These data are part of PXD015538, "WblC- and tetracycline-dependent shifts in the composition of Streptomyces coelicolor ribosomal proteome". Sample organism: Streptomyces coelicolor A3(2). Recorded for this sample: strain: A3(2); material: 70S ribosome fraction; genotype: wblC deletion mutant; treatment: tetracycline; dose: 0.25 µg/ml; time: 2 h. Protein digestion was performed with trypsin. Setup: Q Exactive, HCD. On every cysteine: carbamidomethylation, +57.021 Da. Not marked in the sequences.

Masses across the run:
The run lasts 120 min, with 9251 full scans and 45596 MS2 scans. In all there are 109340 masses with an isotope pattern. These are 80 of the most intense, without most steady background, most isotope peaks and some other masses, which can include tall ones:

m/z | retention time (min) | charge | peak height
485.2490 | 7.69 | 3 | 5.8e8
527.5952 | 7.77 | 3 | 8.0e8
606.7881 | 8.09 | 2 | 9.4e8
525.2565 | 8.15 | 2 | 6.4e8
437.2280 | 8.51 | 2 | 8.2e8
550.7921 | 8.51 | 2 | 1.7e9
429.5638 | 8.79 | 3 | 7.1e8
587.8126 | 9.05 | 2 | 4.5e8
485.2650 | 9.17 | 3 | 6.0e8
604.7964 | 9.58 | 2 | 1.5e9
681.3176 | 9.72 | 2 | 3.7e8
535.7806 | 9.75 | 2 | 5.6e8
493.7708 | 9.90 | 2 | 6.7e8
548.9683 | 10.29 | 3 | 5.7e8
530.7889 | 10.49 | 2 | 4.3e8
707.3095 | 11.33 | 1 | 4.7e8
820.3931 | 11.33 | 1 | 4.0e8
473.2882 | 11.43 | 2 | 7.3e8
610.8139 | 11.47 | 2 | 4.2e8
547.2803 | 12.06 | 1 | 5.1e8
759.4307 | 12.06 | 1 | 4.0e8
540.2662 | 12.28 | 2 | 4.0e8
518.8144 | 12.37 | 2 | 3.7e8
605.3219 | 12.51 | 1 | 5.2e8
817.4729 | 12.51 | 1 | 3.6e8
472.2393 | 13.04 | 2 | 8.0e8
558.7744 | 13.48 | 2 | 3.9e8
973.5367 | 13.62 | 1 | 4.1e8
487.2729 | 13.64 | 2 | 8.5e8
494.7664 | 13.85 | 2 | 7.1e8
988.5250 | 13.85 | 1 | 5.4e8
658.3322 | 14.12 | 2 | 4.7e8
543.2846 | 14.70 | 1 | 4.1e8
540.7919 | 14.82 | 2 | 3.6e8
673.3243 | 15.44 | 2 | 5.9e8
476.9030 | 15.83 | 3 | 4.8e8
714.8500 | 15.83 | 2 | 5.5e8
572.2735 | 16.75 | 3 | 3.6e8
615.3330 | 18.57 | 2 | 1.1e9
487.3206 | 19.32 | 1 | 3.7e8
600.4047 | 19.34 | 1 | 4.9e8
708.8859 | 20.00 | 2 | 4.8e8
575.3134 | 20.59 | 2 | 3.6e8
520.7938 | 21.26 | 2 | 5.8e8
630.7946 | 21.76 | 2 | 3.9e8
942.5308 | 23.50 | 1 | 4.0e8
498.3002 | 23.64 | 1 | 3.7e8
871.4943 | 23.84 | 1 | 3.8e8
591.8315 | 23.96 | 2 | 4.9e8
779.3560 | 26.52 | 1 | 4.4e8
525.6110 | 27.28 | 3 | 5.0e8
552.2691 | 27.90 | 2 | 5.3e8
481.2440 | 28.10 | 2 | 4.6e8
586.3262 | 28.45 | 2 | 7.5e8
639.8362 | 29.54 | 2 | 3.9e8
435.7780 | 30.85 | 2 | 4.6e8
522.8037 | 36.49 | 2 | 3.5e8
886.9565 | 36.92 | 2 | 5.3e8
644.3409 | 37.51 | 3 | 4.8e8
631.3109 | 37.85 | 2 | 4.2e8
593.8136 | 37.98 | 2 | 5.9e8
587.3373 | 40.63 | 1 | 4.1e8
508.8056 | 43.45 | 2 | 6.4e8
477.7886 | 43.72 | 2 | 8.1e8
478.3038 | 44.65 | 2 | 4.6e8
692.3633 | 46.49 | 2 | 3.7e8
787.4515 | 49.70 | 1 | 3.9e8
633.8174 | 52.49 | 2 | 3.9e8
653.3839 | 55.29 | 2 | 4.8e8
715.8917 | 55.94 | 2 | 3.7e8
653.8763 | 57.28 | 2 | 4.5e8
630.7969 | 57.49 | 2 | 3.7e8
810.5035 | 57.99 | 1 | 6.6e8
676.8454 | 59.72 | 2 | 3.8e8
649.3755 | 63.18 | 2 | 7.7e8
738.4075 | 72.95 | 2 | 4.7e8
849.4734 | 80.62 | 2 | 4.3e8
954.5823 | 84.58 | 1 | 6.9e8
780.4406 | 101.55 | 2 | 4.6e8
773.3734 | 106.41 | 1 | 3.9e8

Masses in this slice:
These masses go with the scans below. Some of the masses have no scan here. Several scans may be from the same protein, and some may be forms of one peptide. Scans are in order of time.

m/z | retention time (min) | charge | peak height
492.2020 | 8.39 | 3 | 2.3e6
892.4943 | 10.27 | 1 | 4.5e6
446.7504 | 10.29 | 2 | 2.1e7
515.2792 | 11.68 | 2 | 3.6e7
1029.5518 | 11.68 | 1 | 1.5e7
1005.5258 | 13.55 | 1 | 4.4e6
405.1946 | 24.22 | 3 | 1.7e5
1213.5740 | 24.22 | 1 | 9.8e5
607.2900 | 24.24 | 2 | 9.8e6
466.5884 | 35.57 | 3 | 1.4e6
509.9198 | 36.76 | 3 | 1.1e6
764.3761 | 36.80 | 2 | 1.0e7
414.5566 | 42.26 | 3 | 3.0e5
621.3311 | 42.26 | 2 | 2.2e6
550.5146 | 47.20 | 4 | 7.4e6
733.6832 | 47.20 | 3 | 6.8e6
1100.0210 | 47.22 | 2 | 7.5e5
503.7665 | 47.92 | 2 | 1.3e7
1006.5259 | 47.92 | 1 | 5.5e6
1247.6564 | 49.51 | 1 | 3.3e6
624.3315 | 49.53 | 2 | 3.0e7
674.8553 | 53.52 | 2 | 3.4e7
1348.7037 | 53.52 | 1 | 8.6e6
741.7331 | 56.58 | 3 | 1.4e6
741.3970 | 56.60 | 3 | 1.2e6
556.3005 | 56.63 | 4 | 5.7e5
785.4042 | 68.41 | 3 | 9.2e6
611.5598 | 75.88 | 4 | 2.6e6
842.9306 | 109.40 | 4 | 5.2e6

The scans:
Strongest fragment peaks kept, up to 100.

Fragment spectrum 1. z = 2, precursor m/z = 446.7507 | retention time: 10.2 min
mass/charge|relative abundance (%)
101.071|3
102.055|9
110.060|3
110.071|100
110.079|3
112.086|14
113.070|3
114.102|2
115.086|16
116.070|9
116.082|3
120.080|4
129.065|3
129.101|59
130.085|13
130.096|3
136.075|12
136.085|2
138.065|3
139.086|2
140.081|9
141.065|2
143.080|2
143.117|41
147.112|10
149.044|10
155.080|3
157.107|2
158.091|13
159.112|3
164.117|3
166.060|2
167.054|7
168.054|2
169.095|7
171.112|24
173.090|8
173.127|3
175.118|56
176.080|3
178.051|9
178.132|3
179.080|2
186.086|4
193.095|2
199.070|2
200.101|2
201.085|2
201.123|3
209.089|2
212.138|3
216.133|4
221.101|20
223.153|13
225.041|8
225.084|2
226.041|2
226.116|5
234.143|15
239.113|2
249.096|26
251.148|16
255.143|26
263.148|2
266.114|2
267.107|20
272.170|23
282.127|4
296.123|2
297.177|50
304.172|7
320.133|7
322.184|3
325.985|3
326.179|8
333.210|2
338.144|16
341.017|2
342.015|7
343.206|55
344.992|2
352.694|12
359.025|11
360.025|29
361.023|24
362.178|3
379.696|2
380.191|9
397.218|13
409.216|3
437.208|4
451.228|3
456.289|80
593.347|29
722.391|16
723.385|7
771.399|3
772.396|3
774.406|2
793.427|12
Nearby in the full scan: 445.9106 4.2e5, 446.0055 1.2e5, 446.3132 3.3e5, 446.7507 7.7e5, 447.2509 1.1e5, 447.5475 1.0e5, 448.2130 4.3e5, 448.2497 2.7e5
Plausible peptides:
  VAEHLAPR (99%)
Protein: Phosphoglycerate mutase (SCO4470, Q9F2R9)
Interpreted peaks:
y1: 175.118
y2: 272.170
y3: 343.206
y4: 456.289
y5: 593.347
y5(2+): 297.177
y6: 722.391
y7: 793.427
y7(2+): 397.218
b2: 171.112
b4: 437.208
y1-18: 157.107
y1-17: 158.091
y2-17: 255.143
y3-17: 326.179
y6-18(2+): 352.694
a2: 143.117
a4: 409.216
internal AP: 169.095
internal AE-28: 173.090
internal AE: 201.085
internal HL-28: 223.153
internal EH-28: 239.113
internal EH-18: 249.096
internal HL: 251.148
internal EH: 267.107
internal AEH-18: 320.133
internal HLA: 322.184
internal AEH: 338.144
internal EHL-18: 362.178
internal EHL: 380.191
internal AEHL: 451.228
imm E: 102.055
imm H: 110.071
imm R-17: 112.086

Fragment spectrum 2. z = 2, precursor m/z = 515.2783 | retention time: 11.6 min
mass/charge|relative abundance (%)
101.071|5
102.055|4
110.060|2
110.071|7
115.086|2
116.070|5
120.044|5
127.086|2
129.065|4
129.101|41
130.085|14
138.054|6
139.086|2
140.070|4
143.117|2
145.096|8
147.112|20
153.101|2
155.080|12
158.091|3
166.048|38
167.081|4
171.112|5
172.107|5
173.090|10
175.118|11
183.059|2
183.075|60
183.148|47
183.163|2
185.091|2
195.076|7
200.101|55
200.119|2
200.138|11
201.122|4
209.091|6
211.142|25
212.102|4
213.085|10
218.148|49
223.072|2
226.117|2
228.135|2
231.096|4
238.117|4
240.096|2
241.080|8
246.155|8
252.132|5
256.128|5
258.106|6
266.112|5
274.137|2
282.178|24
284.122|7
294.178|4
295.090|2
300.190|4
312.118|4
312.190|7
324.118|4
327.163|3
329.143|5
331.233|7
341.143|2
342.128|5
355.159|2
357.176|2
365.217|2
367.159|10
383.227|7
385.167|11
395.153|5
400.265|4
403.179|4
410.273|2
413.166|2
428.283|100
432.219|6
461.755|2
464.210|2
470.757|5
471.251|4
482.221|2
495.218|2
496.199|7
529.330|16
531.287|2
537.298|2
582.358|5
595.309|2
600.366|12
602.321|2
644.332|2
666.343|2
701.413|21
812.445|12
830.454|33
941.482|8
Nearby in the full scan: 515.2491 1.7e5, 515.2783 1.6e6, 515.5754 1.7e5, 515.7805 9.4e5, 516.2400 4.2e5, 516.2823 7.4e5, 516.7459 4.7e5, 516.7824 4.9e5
Plausible peptides:
  AQETATPIAK (99%)
Protein: Phosphoglycerate mutase (SCO4470, Q9F2R9)
Interpreted peaks:
y1: 147.112
y2: 218.148
y3: 331.233
y4: 428.283
y5: 529.330
y6: 600.366
y7: 701.413
y8: 830.454
b2: 200.101
b3: 329.143
y1-18: 129.101
y1-17: 130.085
y2-18: 200.138
y2-17: 201.122
y4-18: 410.273
y6-18: 582.358
y8-18: 812.445
y9-17: 941.482
y9-18(2+): 470.757
y9-17(2+): 471.251
b2-17: 183.075
b3-17: 312.118
b4-17: 413.166
a2: 172.107
internal TA-28: 145.096
internal TA-18: 155.080
internal TA: 173.090
internal PI-28: 183.148
internal PI: 211.142
internal ET-18: 213.085
internal ET: 231.096
internal QE-18: 240.096
internal TAT-18: 256.128
internal QE: 258.106
internal TAT: 274.137
internal PIA: 282.178
internal TPI-18: 294.178
internal TPI: 312.190
internal ATPI: 383.227
internal ETAT: 403.179
imm Q: 101.071
imm E: 102.055

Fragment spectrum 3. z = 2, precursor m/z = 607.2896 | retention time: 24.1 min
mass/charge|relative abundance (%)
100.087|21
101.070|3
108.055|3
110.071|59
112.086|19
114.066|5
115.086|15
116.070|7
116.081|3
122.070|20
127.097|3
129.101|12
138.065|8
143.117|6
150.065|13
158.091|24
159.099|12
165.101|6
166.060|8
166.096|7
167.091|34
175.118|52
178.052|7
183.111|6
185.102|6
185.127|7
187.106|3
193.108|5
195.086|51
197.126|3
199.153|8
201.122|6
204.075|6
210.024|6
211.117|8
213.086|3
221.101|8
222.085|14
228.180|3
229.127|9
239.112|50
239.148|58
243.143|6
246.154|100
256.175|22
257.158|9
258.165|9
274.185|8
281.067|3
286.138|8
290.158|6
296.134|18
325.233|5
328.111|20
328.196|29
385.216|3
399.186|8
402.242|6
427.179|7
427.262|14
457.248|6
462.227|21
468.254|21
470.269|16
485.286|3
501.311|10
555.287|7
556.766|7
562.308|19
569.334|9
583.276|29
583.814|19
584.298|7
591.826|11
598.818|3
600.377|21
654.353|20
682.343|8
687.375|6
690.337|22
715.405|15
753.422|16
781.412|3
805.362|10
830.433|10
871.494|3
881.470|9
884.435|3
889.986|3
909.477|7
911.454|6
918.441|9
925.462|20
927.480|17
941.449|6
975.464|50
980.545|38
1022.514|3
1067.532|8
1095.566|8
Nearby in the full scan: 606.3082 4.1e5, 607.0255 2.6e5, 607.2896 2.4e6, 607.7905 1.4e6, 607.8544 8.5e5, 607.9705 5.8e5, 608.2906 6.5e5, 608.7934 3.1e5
Plausible peptides:
  THGLDLDTDAR (99%)
Protein: Phosphoglycerate mutase (SCO4470, Q9F2R9)
Interpreted peaks:
y1: 175.118
y2: 246.154
y4: 462.227
y6: 690.337
y7: 805.362
y8: 918.441
y9: 975.464
y10(2+): 556.766
b2: 239.112
b3: 296.134
y1-17: 158.091
y2-17: 229.127
b2-18: 221.101
a2: 211.117
internal GLD: 286.138
imm H: 110.071
imm R-17: 112.086

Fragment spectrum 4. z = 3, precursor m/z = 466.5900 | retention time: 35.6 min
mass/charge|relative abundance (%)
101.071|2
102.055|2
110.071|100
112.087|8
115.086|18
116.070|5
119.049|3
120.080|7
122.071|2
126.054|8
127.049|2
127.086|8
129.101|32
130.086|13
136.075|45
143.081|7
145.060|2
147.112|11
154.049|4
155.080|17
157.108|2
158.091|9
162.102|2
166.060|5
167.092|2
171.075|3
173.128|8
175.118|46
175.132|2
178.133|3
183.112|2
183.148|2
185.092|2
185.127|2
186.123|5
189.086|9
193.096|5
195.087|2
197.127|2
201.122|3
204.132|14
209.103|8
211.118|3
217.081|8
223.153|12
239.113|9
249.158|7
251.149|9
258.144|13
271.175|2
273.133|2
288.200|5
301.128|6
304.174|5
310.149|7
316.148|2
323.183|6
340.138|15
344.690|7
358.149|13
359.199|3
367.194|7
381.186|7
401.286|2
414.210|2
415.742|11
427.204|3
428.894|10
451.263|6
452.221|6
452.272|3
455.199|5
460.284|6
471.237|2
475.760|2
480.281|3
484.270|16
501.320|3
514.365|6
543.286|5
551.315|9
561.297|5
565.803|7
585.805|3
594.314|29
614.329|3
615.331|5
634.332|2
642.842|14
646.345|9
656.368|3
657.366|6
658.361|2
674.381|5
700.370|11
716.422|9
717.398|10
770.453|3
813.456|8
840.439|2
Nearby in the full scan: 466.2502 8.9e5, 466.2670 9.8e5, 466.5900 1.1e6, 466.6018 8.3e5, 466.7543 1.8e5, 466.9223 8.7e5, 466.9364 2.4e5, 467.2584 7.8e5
Plausible peptides:
  LPGYHLSELGRR (99%)
Protein: Phosphoglycerate mutase (SCO4470, Q9F2R9)
Interpreted peaks:
y1: 175.118
y4: 501.320
y6: 717.398
y6(2+): 359.199
y7(2+): 415.742
y8(2+): 484.270
y9(2+): 565.803
y10(2+): 594.314
y11(2+): 642.842
y11(3+): 428.894
y1-18: 157.108
y1-17: 158.091
y6-17: 700.370
y7-17: 813.456
y8-17(2+): 475.760
y10-17(2+): 585.805
y11-17(2+): 634.332
a2: 183.148
internal GYH: 358.149
internal YHL: 414.210
internal PGYH: 455.199
imm E: 102.055
imm H: 110.071
imm R-17: 112.087
imm Y: 136.075

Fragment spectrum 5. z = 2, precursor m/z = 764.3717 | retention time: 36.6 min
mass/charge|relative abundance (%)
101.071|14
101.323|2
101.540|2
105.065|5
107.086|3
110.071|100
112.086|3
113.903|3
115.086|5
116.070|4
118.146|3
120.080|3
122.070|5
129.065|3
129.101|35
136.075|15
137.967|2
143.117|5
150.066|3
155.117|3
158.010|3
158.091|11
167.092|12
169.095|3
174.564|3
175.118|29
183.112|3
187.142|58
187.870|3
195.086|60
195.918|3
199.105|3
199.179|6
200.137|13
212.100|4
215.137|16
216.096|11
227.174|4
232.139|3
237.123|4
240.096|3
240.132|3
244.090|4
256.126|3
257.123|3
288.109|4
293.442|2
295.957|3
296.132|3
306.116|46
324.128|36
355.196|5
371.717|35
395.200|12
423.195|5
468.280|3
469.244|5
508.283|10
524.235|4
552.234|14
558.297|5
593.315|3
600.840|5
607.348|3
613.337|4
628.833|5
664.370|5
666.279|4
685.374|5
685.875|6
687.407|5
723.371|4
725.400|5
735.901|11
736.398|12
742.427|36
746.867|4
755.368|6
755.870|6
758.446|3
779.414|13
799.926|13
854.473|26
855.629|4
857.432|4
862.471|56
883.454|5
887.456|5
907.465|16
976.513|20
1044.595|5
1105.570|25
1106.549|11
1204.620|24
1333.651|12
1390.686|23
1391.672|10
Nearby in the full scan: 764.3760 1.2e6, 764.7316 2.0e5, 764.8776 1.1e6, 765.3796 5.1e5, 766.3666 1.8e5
Plausible peptides:
  HGEVENPTGVLYGR (90%)
Protein: Phosphoglycerate mutase (SCO4470, Q9F2R9)
Interpreted peaks:
y1: 175.118
y2: 232.139
y3: 395.200
y4: 508.283
y5: 607.348
y6: 664.370
y8: 862.471
y9: 976.513
y11: 1204.620
y13: 1390.686
b2: 195.086
b3: 324.128
b4: 423.195
b5: 552.234
b6: 666.279
y1-17: 158.091
b3-18: 306.116
a2: 167.092
a3: 296.132
p-18(2+): 755.368
internal PT: 199.105
internal NP: 212.100
internal EN-28: 216.096
internal EN: 244.090
internal PTG: 256.126
internal PTGV: 355.196
internal PTGVL: 468.280
imm H: 110.071
imm R-17: 112.086
imm Y: 136.075
p-18(2+)+i: 755.870

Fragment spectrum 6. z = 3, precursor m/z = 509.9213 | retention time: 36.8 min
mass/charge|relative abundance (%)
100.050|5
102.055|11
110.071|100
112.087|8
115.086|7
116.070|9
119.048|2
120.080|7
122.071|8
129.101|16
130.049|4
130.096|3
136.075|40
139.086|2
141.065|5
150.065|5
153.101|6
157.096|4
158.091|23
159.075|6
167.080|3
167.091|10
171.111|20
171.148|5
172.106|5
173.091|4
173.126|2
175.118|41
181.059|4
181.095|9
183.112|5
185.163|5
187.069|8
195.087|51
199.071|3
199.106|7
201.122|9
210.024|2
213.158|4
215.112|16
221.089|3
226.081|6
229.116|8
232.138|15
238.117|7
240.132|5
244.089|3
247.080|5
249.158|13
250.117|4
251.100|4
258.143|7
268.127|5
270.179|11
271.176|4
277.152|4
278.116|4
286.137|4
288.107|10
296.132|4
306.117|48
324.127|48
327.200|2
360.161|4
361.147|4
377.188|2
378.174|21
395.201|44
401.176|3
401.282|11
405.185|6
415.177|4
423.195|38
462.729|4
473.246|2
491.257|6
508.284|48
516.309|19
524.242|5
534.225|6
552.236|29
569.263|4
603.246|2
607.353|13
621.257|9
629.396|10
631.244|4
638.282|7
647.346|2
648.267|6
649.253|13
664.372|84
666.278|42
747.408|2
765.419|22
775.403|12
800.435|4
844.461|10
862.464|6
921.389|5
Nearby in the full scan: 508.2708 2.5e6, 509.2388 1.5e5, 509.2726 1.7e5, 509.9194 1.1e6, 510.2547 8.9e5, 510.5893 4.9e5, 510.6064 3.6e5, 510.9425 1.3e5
The same neutral mass as scan 5, at another charge and at about the same time. Recurring here: scan 5's b6, y1, y2, y3, y4, y5, y6 and y8.
Plausible peptides:
  HGEVENPTGVLYGR (99%)
Protein: Phosphoglycerate mutase (SCO4470, Q9F2R9)
Interpreted peaks:
y1: 175.118
y2: 232.138
y3: 395.201
y4: 508.284
y5: 607.353
y6: 664.372
y7: 765.419
y8: 862.464
b2: 195.087
b3: 324.127
b4: 423.195
b5: 552.236
b6: 666.278
y1-17: 158.091
y2-17: 215.112
y3-18: 377.188
y3-17: 378.174
y4-17: 491.257
y6-17: 647.346
y7-18: 747.408
y8-18: 844.461
b3-18: 306.117
b4-18: 405.185
b5-18: 534.225
b6-18: 648.267
b6-17: 649.253
a2: 167.091
a3: 296.132
a5: 524.242
a6: 638.282
internal GV-28: 129.101
internal TG-18: 141.065
internal GV: 157.096
internal TG: 159.075
internal PT-28: 171.111
internal PT-18: 181.095
internal VL-28: 185.163
internal GE: 187.069
internal PT: 199.106
internal EV-28: 201.122
internal VL: 213.158
internal YG: 221.089
internal EN-18: 226.081
internal EV: 229.116
internal TGV-18: 240.132
internal EN: 244.089
internal LY-28: 249.158
internal TGV: 258.143
internal GEV-18: 268.127
internal GVL: 270.179
internal LY: 277.152
internal GEV: 286.137
internal GEVE: 415.177
imm E: 102.055
imm H: 110.071
imm R-17: 112.087
imm Y: 136.075

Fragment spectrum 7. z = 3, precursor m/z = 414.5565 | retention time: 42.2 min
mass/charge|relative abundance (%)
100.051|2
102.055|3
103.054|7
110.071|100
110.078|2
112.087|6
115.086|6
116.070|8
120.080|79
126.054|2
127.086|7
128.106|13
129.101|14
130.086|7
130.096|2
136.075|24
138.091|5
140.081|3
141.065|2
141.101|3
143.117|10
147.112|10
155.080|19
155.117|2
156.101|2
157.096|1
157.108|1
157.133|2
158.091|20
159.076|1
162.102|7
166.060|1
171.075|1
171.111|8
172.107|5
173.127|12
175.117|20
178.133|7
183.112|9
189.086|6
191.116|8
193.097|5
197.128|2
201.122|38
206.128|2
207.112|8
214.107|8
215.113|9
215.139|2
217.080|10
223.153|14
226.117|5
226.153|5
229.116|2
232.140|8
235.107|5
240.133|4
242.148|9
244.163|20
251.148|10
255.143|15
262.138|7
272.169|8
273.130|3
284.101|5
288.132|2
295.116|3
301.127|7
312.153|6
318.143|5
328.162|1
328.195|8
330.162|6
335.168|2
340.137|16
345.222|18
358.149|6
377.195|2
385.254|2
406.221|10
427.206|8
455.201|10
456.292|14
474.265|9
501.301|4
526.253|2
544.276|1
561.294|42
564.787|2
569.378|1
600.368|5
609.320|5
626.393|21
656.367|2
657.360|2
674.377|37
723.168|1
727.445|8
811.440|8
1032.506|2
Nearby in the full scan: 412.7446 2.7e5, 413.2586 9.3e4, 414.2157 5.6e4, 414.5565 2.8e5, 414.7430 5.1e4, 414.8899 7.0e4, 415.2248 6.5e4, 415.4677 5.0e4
Compared with scan 4, this peptide measures about 156.10 Da lighter. Recurring here: scan 4's y1. Shifted by that mass, divided by the ion's charge: scan 4's y4 to 345.222 (y3 here), y6 to 561.294 (y5 here), y8(2+) to 406.221 (y7(2+) here), y11(2+) to 564.787 (y10(2+) here).
Plausible peptides:
  LPGYHLSELGR (99%)
Protein: Phosphoglycerate mutase (SCO4470, Q9F2R9)
Interpreted peaks:
y1: 175.117
y2: 232.140
y3: 345.222
y4: 474.265
y5: 561.294
y6: 674.377
y7: 811.440
y7(2+): 406.221
y10(2+): 564.787
y1-18: 157.108
y1-17: 158.091
y2-17: 215.113
y3-17: 328.195
y6-18: 656.367
internal LSE-18: 312.153
internal PGY: 318.143
internal LSE: 330.162
internal GYH: 358.149
internal PGYH: 455.201
imm E: 102.055
imm H: 110.071
imm R-17: 112.087
imm Y: 136.075

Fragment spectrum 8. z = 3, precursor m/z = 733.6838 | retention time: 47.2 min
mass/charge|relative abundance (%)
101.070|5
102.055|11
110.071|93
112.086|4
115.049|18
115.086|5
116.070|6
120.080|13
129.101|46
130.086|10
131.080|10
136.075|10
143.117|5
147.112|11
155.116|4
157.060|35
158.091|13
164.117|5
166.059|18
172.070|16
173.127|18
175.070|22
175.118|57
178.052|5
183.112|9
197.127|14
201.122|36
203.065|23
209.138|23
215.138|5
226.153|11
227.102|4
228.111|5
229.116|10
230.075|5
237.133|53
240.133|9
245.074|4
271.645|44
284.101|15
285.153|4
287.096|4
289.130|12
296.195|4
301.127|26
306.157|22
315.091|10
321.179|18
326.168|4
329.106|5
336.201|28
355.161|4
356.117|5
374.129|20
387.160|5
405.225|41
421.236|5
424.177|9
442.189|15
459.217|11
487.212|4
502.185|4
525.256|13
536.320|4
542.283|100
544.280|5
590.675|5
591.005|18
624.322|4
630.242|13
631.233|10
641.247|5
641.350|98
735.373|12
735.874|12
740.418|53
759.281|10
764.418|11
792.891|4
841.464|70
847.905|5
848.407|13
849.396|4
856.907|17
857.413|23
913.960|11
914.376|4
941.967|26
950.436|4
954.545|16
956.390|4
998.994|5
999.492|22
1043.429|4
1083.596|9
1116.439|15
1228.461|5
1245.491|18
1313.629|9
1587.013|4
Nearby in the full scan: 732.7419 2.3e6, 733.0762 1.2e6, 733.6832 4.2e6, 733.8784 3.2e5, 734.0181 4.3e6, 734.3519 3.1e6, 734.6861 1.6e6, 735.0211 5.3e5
Plausible peptides:
  SDNGIQDRDDELTVVHVMR (99%)
Protein: Phosphoglycerate mutase (SCO4470, Q9F2R9)
Interpreted peaks:
y1: 175.118
y2: 306.157
y3: 405.225
y4: 542.283
y4(2+): 271.645
y5: 641.350
y5(2+): 321.179
y6: 740.418
y7: 841.464
y7(2+): 421.236
y8: 954.545
y9: 1083.596
y11: 1313.629
y12(2+): 735.373
y13(2+): 792.891
y14(2+): 856.907
y16(2+): 941.967
y17(2+): 998.994
b2: 203.065
b4: 374.129
b5: 487.212
b10: 1116.439
b11: 1245.491
y1-17: 158.091
y2-17: 289.130
y4-17: 525.256
y5-17: 624.322
y14-18(2+): 847.905
y14-17(2+): 848.407
b4-18: 356.117
b11-17: 1228.461
a2: 175.070
a5: 459.217
internal NG: 172.070
internal TV-28: 173.127
internal TV-18: 183.112
internal LT-18: 197.127
internal TV: 201.122
internal VH-28: 209.138
internal LT: 215.138
internal DN: 230.075
internal VH: 237.133
internal DE: 245.074
internal NGI: 285.153
internal DNG: 287.096
internal VVH: 336.201
internal DRD: 387.160
internal DRDD: 502.185
imm Q: 101.070
imm E: 102.055
imm H: 110.071
imm R-17: 112.086
y12(2+)+i: 735.874
y14(2+)+i: 857.413

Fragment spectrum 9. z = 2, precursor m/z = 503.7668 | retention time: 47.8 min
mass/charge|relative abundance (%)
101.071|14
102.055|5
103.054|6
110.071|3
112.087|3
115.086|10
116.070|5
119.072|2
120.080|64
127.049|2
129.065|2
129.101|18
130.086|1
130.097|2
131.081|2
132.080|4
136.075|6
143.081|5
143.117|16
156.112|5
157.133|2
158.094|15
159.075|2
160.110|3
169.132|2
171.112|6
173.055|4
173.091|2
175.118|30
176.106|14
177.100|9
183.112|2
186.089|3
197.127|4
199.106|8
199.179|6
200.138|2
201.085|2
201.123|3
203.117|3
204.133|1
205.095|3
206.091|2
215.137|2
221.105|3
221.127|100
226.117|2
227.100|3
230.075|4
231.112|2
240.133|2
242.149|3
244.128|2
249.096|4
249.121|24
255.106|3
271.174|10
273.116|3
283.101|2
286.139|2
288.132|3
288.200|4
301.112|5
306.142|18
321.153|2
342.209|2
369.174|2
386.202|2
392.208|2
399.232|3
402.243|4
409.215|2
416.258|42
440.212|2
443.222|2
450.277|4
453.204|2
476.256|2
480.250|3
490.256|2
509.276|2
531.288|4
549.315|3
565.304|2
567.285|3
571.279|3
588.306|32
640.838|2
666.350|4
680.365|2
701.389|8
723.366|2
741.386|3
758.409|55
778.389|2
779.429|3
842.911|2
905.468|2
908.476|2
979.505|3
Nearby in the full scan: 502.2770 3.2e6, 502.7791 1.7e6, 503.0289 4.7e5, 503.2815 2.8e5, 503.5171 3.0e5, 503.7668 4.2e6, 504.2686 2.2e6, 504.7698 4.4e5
Plausible peptides:
  TFGIGDGALR (99%)
Protein: Phosphoglycerate mutase (SCO4470, Q9F2R9)
Interpreted peaks:
y1: 175.118
y2: 288.200
y4: 416.258
y5: 531.288
y6: 588.306
y7: 701.389
y8: 758.409
b2: 249.121
b3: 306.142
y1-17: 158.094
y2-17: 271.174
y3-17: 342.209
y4-17: 399.232
y6-17: 571.279
y8-17: 741.386
b2-18: 231.112
b3-18: 288.132
a2: 221.127
internal GA-28: 101.071
internal GA: 129.065
internal GI-28: 143.117
internal GI: 171.112
internal GD: 173.055
internal FG-28: 177.100
internal FG: 205.095
internal GDG: 230.075
internal GAL: 242.149
internal IGD: 286.139
internal GDGA: 301.112
imm R-17: 112.087
imm F: 120.080

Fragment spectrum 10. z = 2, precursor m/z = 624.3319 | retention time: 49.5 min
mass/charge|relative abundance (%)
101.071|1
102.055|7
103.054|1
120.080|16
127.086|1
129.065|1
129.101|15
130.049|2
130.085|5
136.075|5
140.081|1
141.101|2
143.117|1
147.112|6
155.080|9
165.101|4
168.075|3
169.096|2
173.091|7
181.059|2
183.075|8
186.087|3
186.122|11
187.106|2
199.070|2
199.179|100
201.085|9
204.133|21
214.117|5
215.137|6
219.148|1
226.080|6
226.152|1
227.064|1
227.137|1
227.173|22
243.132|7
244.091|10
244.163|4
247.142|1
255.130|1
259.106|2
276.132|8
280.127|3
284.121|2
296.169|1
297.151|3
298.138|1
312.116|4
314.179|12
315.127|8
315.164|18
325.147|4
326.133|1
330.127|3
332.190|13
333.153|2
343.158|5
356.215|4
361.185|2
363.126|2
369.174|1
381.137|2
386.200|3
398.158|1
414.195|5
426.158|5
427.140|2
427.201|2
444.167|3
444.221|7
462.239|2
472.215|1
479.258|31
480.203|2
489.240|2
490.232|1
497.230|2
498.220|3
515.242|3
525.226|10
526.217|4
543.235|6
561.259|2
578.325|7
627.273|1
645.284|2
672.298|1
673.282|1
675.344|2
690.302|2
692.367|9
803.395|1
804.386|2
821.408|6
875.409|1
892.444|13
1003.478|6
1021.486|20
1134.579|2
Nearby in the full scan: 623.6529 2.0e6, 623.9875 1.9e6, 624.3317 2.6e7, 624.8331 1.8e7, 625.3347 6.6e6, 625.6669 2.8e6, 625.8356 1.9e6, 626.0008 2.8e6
Plausible peptides:
  LIEAENVFQGK (99%)
Protein: Phosphoglycerate mutase (SCO4470, Q9F2R9)
Interpreted peaks:
y1: 147.112
y2: 204.133
y3: 332.190
y4: 479.258
y5: 578.325
y6: 692.367
y7: 821.408
y8: 892.444
y9: 1021.486
y10: 1134.579
b2: 227.173
b3: 356.215
y1-18: 129.101
y1-17: 130.085
y2-18: 186.122
y2-17: 187.106
y3-18: 314.179
y3-17: 315.164
y6-17: 675.344
y7-18: 803.395
y7-17: 804.386
y9-18: 1003.478
a2: 199.179
internal EA-28: 173.091
internal EA-18: 183.075
internal QG: 186.087
internal EA: 201.085
internal NV: 214.117
internal IE-28: 215.137
internal VF-28: 219.148
internal EN-18: 226.080
internal IE: 243.132
internal EN: 244.091
internal VF: 247.142
internal FQ: 276.132
internal EAE-18: 312.116
internal AEN: 315.127
internal ENV-18: 325.147
internal EAE: 330.127
internal FQG: 333.153
internal ENV: 343.158
internal NVF: 361.185
internal AENV: 414.195
internal EAEN: 444.167
internal NVFQ: 489.240
imm Q: 101.071
imm E: 102.055
imm F: 120.080

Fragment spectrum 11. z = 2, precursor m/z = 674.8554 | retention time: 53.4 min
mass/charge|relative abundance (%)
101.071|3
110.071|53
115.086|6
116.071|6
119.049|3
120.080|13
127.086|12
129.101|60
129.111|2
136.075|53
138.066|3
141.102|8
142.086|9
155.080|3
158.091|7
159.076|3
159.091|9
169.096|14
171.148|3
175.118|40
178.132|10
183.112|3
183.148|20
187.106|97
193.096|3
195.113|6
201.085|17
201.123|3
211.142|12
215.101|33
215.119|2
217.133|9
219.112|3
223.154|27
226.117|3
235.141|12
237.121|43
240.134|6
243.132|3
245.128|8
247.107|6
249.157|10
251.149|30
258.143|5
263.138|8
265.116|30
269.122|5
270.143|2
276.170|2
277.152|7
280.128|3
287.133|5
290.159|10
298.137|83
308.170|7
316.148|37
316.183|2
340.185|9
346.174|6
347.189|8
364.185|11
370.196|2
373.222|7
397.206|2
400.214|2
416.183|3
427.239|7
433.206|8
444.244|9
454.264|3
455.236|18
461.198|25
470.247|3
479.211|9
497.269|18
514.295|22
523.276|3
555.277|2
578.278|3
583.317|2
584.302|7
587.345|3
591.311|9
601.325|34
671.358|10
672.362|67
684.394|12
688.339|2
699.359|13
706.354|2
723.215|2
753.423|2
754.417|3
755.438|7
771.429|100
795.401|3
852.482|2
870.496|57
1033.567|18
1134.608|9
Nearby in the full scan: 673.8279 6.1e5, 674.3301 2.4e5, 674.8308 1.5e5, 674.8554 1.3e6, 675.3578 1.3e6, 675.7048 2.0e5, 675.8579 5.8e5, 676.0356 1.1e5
Plausible peptides:
  DVTYVVASPLER (99%)
Protein: Phosphoglycerate mutase (SCO4470, Q9F2R9)
Interpreted peaks:
y1: 175.118
y4: 514.295
y5: 601.325
y6: 672.362
y7: 771.429
y8: 870.496
y9: 1033.567
y10: 1134.608
b2: 215.101
b3: 316.148
b4: 479.211
b5: 578.278
y1-17: 158.091
y2-17: 287.133
y3-17: 400.214
y4-17: 497.269
y5-18: 583.317
y5-17: 584.302
y7-18: 753.423
y8-18: 852.482
y8-17(2+): 427.239
b3-18: 298.137
b4-18: 461.198
a2: 187.106
internal AS: 159.076
internal VT-18: 183.112
internal PL-28: 183.148
internal VT: 201.123
internal PL: 211.142
internal YV-28: 235.141
internal TY-28: 237.121
internal VAS-18: 240.134
internal LE: 243.132
internal TY-18: 247.107
internal VAS: 258.143
internal YV: 263.138
internal TY: 265.116
internal PLE: 340.185
internal VTY-18: 346.174
internal VTY: 364.185
imm Y: 136.075

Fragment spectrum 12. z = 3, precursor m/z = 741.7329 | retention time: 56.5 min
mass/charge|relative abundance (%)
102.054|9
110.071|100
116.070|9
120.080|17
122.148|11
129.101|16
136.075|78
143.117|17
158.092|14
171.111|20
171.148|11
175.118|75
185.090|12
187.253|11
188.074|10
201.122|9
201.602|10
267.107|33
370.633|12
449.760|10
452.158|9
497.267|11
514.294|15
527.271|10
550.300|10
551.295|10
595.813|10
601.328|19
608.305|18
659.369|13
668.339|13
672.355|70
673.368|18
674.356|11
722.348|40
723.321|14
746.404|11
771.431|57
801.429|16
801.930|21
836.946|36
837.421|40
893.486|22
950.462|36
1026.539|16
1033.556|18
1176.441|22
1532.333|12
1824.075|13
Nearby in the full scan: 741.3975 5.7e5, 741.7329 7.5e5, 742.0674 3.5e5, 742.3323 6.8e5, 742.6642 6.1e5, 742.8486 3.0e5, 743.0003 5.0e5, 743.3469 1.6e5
Plausible peptides:
  VAEHLAPRDVTYVVASPLER as its M+1 isotope (99%)
Protein: Phosphoglycerate mutase (SCO4470, Q9F2R9)
Interpreted peaks:
y1: 175.118
y4: 514.294
y5: 601.328
y6: 672.355
y7: 771.431
y9: 1033.556
y14(2+): 801.429
y15(2+): 836.946
y16(2+): 893.486
y18(2+): 1026.539
b2: 171.111
b5: 550.300
y1-17: 158.092
y4-17: 497.267
b12-17(2+): 668.339
a2: 143.117
internal SP: 185.090
internal VT: 201.122
internal EH: 267.107
imm E: 102.054
imm H: 110.071
imm Y: 136.075
y14(2+)+i: 801.930

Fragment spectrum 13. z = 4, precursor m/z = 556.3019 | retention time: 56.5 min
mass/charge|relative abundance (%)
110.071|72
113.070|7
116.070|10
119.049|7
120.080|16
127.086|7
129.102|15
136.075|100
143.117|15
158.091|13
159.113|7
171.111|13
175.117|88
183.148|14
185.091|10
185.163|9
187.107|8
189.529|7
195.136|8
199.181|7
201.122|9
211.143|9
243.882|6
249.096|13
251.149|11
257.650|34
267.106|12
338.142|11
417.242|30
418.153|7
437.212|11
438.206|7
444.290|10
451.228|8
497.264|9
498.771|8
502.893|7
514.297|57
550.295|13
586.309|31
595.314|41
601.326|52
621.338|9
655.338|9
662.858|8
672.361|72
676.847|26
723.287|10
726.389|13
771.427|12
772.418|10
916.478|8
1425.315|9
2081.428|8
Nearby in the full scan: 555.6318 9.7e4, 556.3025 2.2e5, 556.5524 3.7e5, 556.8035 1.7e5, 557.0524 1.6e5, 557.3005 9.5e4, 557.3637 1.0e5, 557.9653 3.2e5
Compared with scan 11, this peptide measures about 873.48 Da heavier. Shared peaks include scan 11's y1, y4, y5, y6 and y7.
Plausible peptides:
  VAEHLAPRDVTYVVASPLER (99%)
Protein: Phosphoglycerate mutase (SCO4470, Q9F2R9)
Interpreted peaks:
y1: 175.117
y3: 417.242
y4: 514.297
y4(2+): 257.650
y5: 601.326
y6: 672.361
y7: 771.427
b2: 171.111
b4: 437.212
b5: 550.295
b6: 621.338
b11(2+): 595.314
b12(2+): 676.847
b13(2+): 726.389
y1-17: 158.091
y4-17: 497.264
y6-17: 655.338
b11-18(2+): 586.309
a2: 143.117
internal PL-28: 183.148
internal SP: 185.091
internal VT: 201.122
internal PL: 211.143
internal EH-18: 249.096
internal HL: 251.149
internal EH: 267.106
internal AEH: 338.142
internal AEHL: 451.228
imm H: 110.071
imm Y: 136.075

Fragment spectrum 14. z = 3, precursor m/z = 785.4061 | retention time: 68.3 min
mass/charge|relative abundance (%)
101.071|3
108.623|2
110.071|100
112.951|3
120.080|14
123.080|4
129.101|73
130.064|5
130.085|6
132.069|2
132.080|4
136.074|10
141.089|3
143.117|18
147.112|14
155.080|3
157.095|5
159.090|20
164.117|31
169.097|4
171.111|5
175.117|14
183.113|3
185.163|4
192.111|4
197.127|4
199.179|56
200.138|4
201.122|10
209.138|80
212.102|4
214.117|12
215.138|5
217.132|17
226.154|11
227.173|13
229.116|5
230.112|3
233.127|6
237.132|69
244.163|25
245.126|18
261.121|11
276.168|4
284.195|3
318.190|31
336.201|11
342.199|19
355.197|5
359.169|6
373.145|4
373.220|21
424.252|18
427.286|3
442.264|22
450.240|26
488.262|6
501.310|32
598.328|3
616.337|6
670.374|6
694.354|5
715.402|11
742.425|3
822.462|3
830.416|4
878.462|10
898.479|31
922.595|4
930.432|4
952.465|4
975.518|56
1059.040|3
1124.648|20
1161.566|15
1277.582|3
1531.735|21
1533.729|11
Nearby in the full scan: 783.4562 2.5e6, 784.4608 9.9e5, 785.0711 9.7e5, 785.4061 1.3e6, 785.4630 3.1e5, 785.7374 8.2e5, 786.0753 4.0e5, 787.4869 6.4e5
Plausible peptides:
  HVVNPFKPSWGEPYVDQVVR as its M+1 isotope (99%)
Protein: Phosphoglycerate mutase (SCO4470, Q9F2R9)
Interpreted peaks:
y1: 175.117
y4: 501.310
y5: 616.337
y6: 715.402
y7: 878.462
y8: 975.518
y8(2+): 488.262
y10: 1161.566
y13: 1531.735
y14(2+): 830.416
y16(2+): 952.465
y18(2+): 1059.040
b2: 237.132
b3: 336.201
b4: 450.240
b6: 694.354
b7: 822.462
y5-18: 598.328
b3-18: 318.190
a2: 209.138
internal NP: 212.102
internal VN: 214.117
internal PF-28: 217.132
internal KP: 226.154
internal PY-28: 233.127
internal PF: 245.126
internal PY: 261.121
internal FK: 276.168
internal NPF: 359.169
internal WGE: 373.145
internal PFK: 373.220
imm Q: 101.071
imm H: 110.071
imm F: 120.080
imm Y: 136.074
imm W: 159.090

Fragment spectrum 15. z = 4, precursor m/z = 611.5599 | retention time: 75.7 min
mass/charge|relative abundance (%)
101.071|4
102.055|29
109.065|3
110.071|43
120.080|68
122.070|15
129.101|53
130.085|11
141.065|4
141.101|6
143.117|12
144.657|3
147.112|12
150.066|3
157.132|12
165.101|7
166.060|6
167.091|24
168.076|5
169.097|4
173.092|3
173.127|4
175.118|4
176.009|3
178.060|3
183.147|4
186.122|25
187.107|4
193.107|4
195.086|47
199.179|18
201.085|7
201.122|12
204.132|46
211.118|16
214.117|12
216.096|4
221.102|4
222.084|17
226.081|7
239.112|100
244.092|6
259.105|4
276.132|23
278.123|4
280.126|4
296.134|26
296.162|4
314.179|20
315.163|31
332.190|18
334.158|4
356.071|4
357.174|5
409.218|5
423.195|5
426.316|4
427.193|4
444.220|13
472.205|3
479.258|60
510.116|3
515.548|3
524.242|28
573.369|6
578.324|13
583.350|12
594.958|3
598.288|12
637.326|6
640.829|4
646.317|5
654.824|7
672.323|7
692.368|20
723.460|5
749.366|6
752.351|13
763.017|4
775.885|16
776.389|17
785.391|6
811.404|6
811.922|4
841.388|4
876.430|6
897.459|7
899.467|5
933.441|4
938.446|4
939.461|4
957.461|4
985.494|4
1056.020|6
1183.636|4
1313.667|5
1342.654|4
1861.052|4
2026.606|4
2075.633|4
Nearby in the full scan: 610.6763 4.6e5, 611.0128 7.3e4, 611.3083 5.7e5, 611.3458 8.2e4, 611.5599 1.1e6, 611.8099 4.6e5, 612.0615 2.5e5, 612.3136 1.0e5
Plausible peptides:
  THGLDLDTDARLIEAENVFQGK as its M+1 isotope (99%)
Protein: Phosphoglycerate mutase (SCO4470, Q9F2R9)
Interpreted peaks:
y1: 147.112
y2: 204.132
y3: 332.190
y4: 479.258
y5: 578.324
y6: 692.368
b2: 239.112
b3: 296.134
b4: 409.218
b5: 524.242
b6: 637.326
b7: 752.351
b11(2+): 598.288
b12(2+): 654.824
b14(2+): 775.885
b15(2+): 811.404
b19(2+): 1056.020
y1-18: 129.101
y1-17: 130.085
y2-18: 186.122
y2-17: 187.107
y3-18: 314.179
y3-17: 315.163
b2-18: 221.102
b3-18: 278.123
b12-17(2+): 646.317
a2: 211.118
internal HG-28: 167.091
internal EA-28: 173.092
internal HG: 195.086
internal EA: 201.085
internal NV: 214.117
internal EN-28: 216.096
internal EN-18: 226.081
internal EN: 244.092
internal FQ: 276.132
internal HGLD: 423.195
internal TDAR: 444.220
imm Q: 101.071
imm E: 102.055
imm H: 110.071
imm F: 120.080
b14(2+)+i: 776.389

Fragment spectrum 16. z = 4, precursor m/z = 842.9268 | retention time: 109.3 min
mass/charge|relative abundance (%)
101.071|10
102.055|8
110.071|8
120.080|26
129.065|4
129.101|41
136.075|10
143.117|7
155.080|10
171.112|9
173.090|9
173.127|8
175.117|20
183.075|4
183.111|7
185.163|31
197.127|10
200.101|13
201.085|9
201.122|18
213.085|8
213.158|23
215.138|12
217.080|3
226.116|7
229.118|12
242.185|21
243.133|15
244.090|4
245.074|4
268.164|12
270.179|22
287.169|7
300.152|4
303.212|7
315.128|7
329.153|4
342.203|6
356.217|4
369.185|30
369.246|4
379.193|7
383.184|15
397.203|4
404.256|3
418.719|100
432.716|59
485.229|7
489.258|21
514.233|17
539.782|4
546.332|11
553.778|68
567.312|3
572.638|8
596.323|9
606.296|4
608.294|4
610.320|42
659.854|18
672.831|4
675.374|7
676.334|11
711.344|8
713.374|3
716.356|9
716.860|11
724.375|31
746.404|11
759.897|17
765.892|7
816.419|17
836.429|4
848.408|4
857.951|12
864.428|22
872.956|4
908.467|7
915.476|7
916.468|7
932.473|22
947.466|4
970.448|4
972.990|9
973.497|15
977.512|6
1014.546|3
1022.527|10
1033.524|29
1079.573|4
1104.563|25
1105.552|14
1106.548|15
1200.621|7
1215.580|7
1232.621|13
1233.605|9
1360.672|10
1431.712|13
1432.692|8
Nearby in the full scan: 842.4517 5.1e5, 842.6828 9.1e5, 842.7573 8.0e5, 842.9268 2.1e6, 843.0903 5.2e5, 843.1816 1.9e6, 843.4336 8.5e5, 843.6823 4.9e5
Plausible peptides: not identified

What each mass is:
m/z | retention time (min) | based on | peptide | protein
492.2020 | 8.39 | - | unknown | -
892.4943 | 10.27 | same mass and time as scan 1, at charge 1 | VAEHLAPR | Phosphoglycerate mutase (Q9F2R9)
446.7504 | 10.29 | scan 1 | VAEHLAPR | Phosphoglycerate mutase (Q9F2R9)
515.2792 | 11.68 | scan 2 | AQETATPIAK | Phosphoglycerate mutase (Q9F2R9)
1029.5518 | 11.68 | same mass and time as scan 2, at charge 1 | AQETATPIAK | Phosphoglycerate mutase (Q9F2R9)
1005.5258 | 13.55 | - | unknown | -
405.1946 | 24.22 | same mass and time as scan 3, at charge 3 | THGLDLDTDAR | Phosphoglycerate mutase (Q9F2R9)
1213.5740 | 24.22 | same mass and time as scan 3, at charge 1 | THGLDLDTDAR | Phosphoglycerate mutase (Q9F2R9)
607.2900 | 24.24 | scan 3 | THGLDLDTDAR | Phosphoglycerate mutase (Q9F2R9)
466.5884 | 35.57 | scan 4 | LPGYHLSELGRR | Phosphoglycerate mutase (Q9F2R9)
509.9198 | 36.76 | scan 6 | HGEVENPTGVLYGR | Phosphoglycerate mutase (Q9F2R9)
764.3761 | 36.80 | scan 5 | HGEVENPTGVLYGR | Phosphoglycerate mutase (Q9F2R9)
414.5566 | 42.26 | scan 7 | LPGYHLSELGR | Phosphoglycerate mutase (Q9F2R9)
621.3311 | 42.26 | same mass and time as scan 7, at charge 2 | LPGYHLSELGR | Phosphoglycerate mutase (Q9F2R9)
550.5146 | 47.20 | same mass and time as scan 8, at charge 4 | SDNGIQDRDDELTVVHVMR | Phosphoglycerate mutase (Q9F2R9)
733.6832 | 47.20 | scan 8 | SDNGIQDRDDELTVVHVMR | Phosphoglycerate mutase (Q9F2R9)
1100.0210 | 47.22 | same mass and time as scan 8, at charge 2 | SDNGIQDRDDELTVVHVMR | Phosphoglycerate mutase (Q9F2R9)
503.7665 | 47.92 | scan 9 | TFGIGDGALR | Phosphoglycerate mutase (Q9F2R9)
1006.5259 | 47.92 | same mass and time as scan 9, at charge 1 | TFGIGDGALR | Phosphoglycerate mutase (Q9F2R9)
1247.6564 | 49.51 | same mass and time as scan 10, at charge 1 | LIEAENVFQGK | Phosphoglycerate mutase (Q9F2R9)
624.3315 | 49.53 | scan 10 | LIEAENVFQGK | Phosphoglycerate mutase (Q9F2R9)
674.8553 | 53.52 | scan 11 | DVTYVVASPLER | Phosphoglycerate mutase (Q9F2R9)
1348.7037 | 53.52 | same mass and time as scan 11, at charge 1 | DVTYVVASPLER | Phosphoglycerate mutase (Q9F2R9)
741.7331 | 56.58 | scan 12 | VAEHLAPRDVTYVVASPLER as its M+1 isotope | Phosphoglycerate mutase (Q9F2R9)
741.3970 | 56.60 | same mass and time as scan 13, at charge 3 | VAEHLAPRDVTYVVASPLER | Phosphoglycerate mutase (Q9F2R9)
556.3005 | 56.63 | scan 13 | VAEHLAPRDVTYVVASPLER | Phosphoglycerate mutase (Q9F2R9)
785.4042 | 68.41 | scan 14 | HVVNPFKPSWGEPYVDQVVR as its M+1 isotope | Phosphoglycerate mutase (Q9F2R9)
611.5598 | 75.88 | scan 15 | THGLDLDTDARLIEAENVFQGK as its M+1 isotope | Phosphoglycerate mutase (Q9F2R9)
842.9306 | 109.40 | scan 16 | unknown | -

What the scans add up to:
- Scans 1, 2, 3, 4, 5, 6, 7, 8, 9, 10, 11, 12, 13, 14 and 15: 13 peptides of Phosphoglycerate mutase (SCO4470, Q9F2R9). These scans cover residues 2-46, 51-112 and 119-138 of its 233 residues.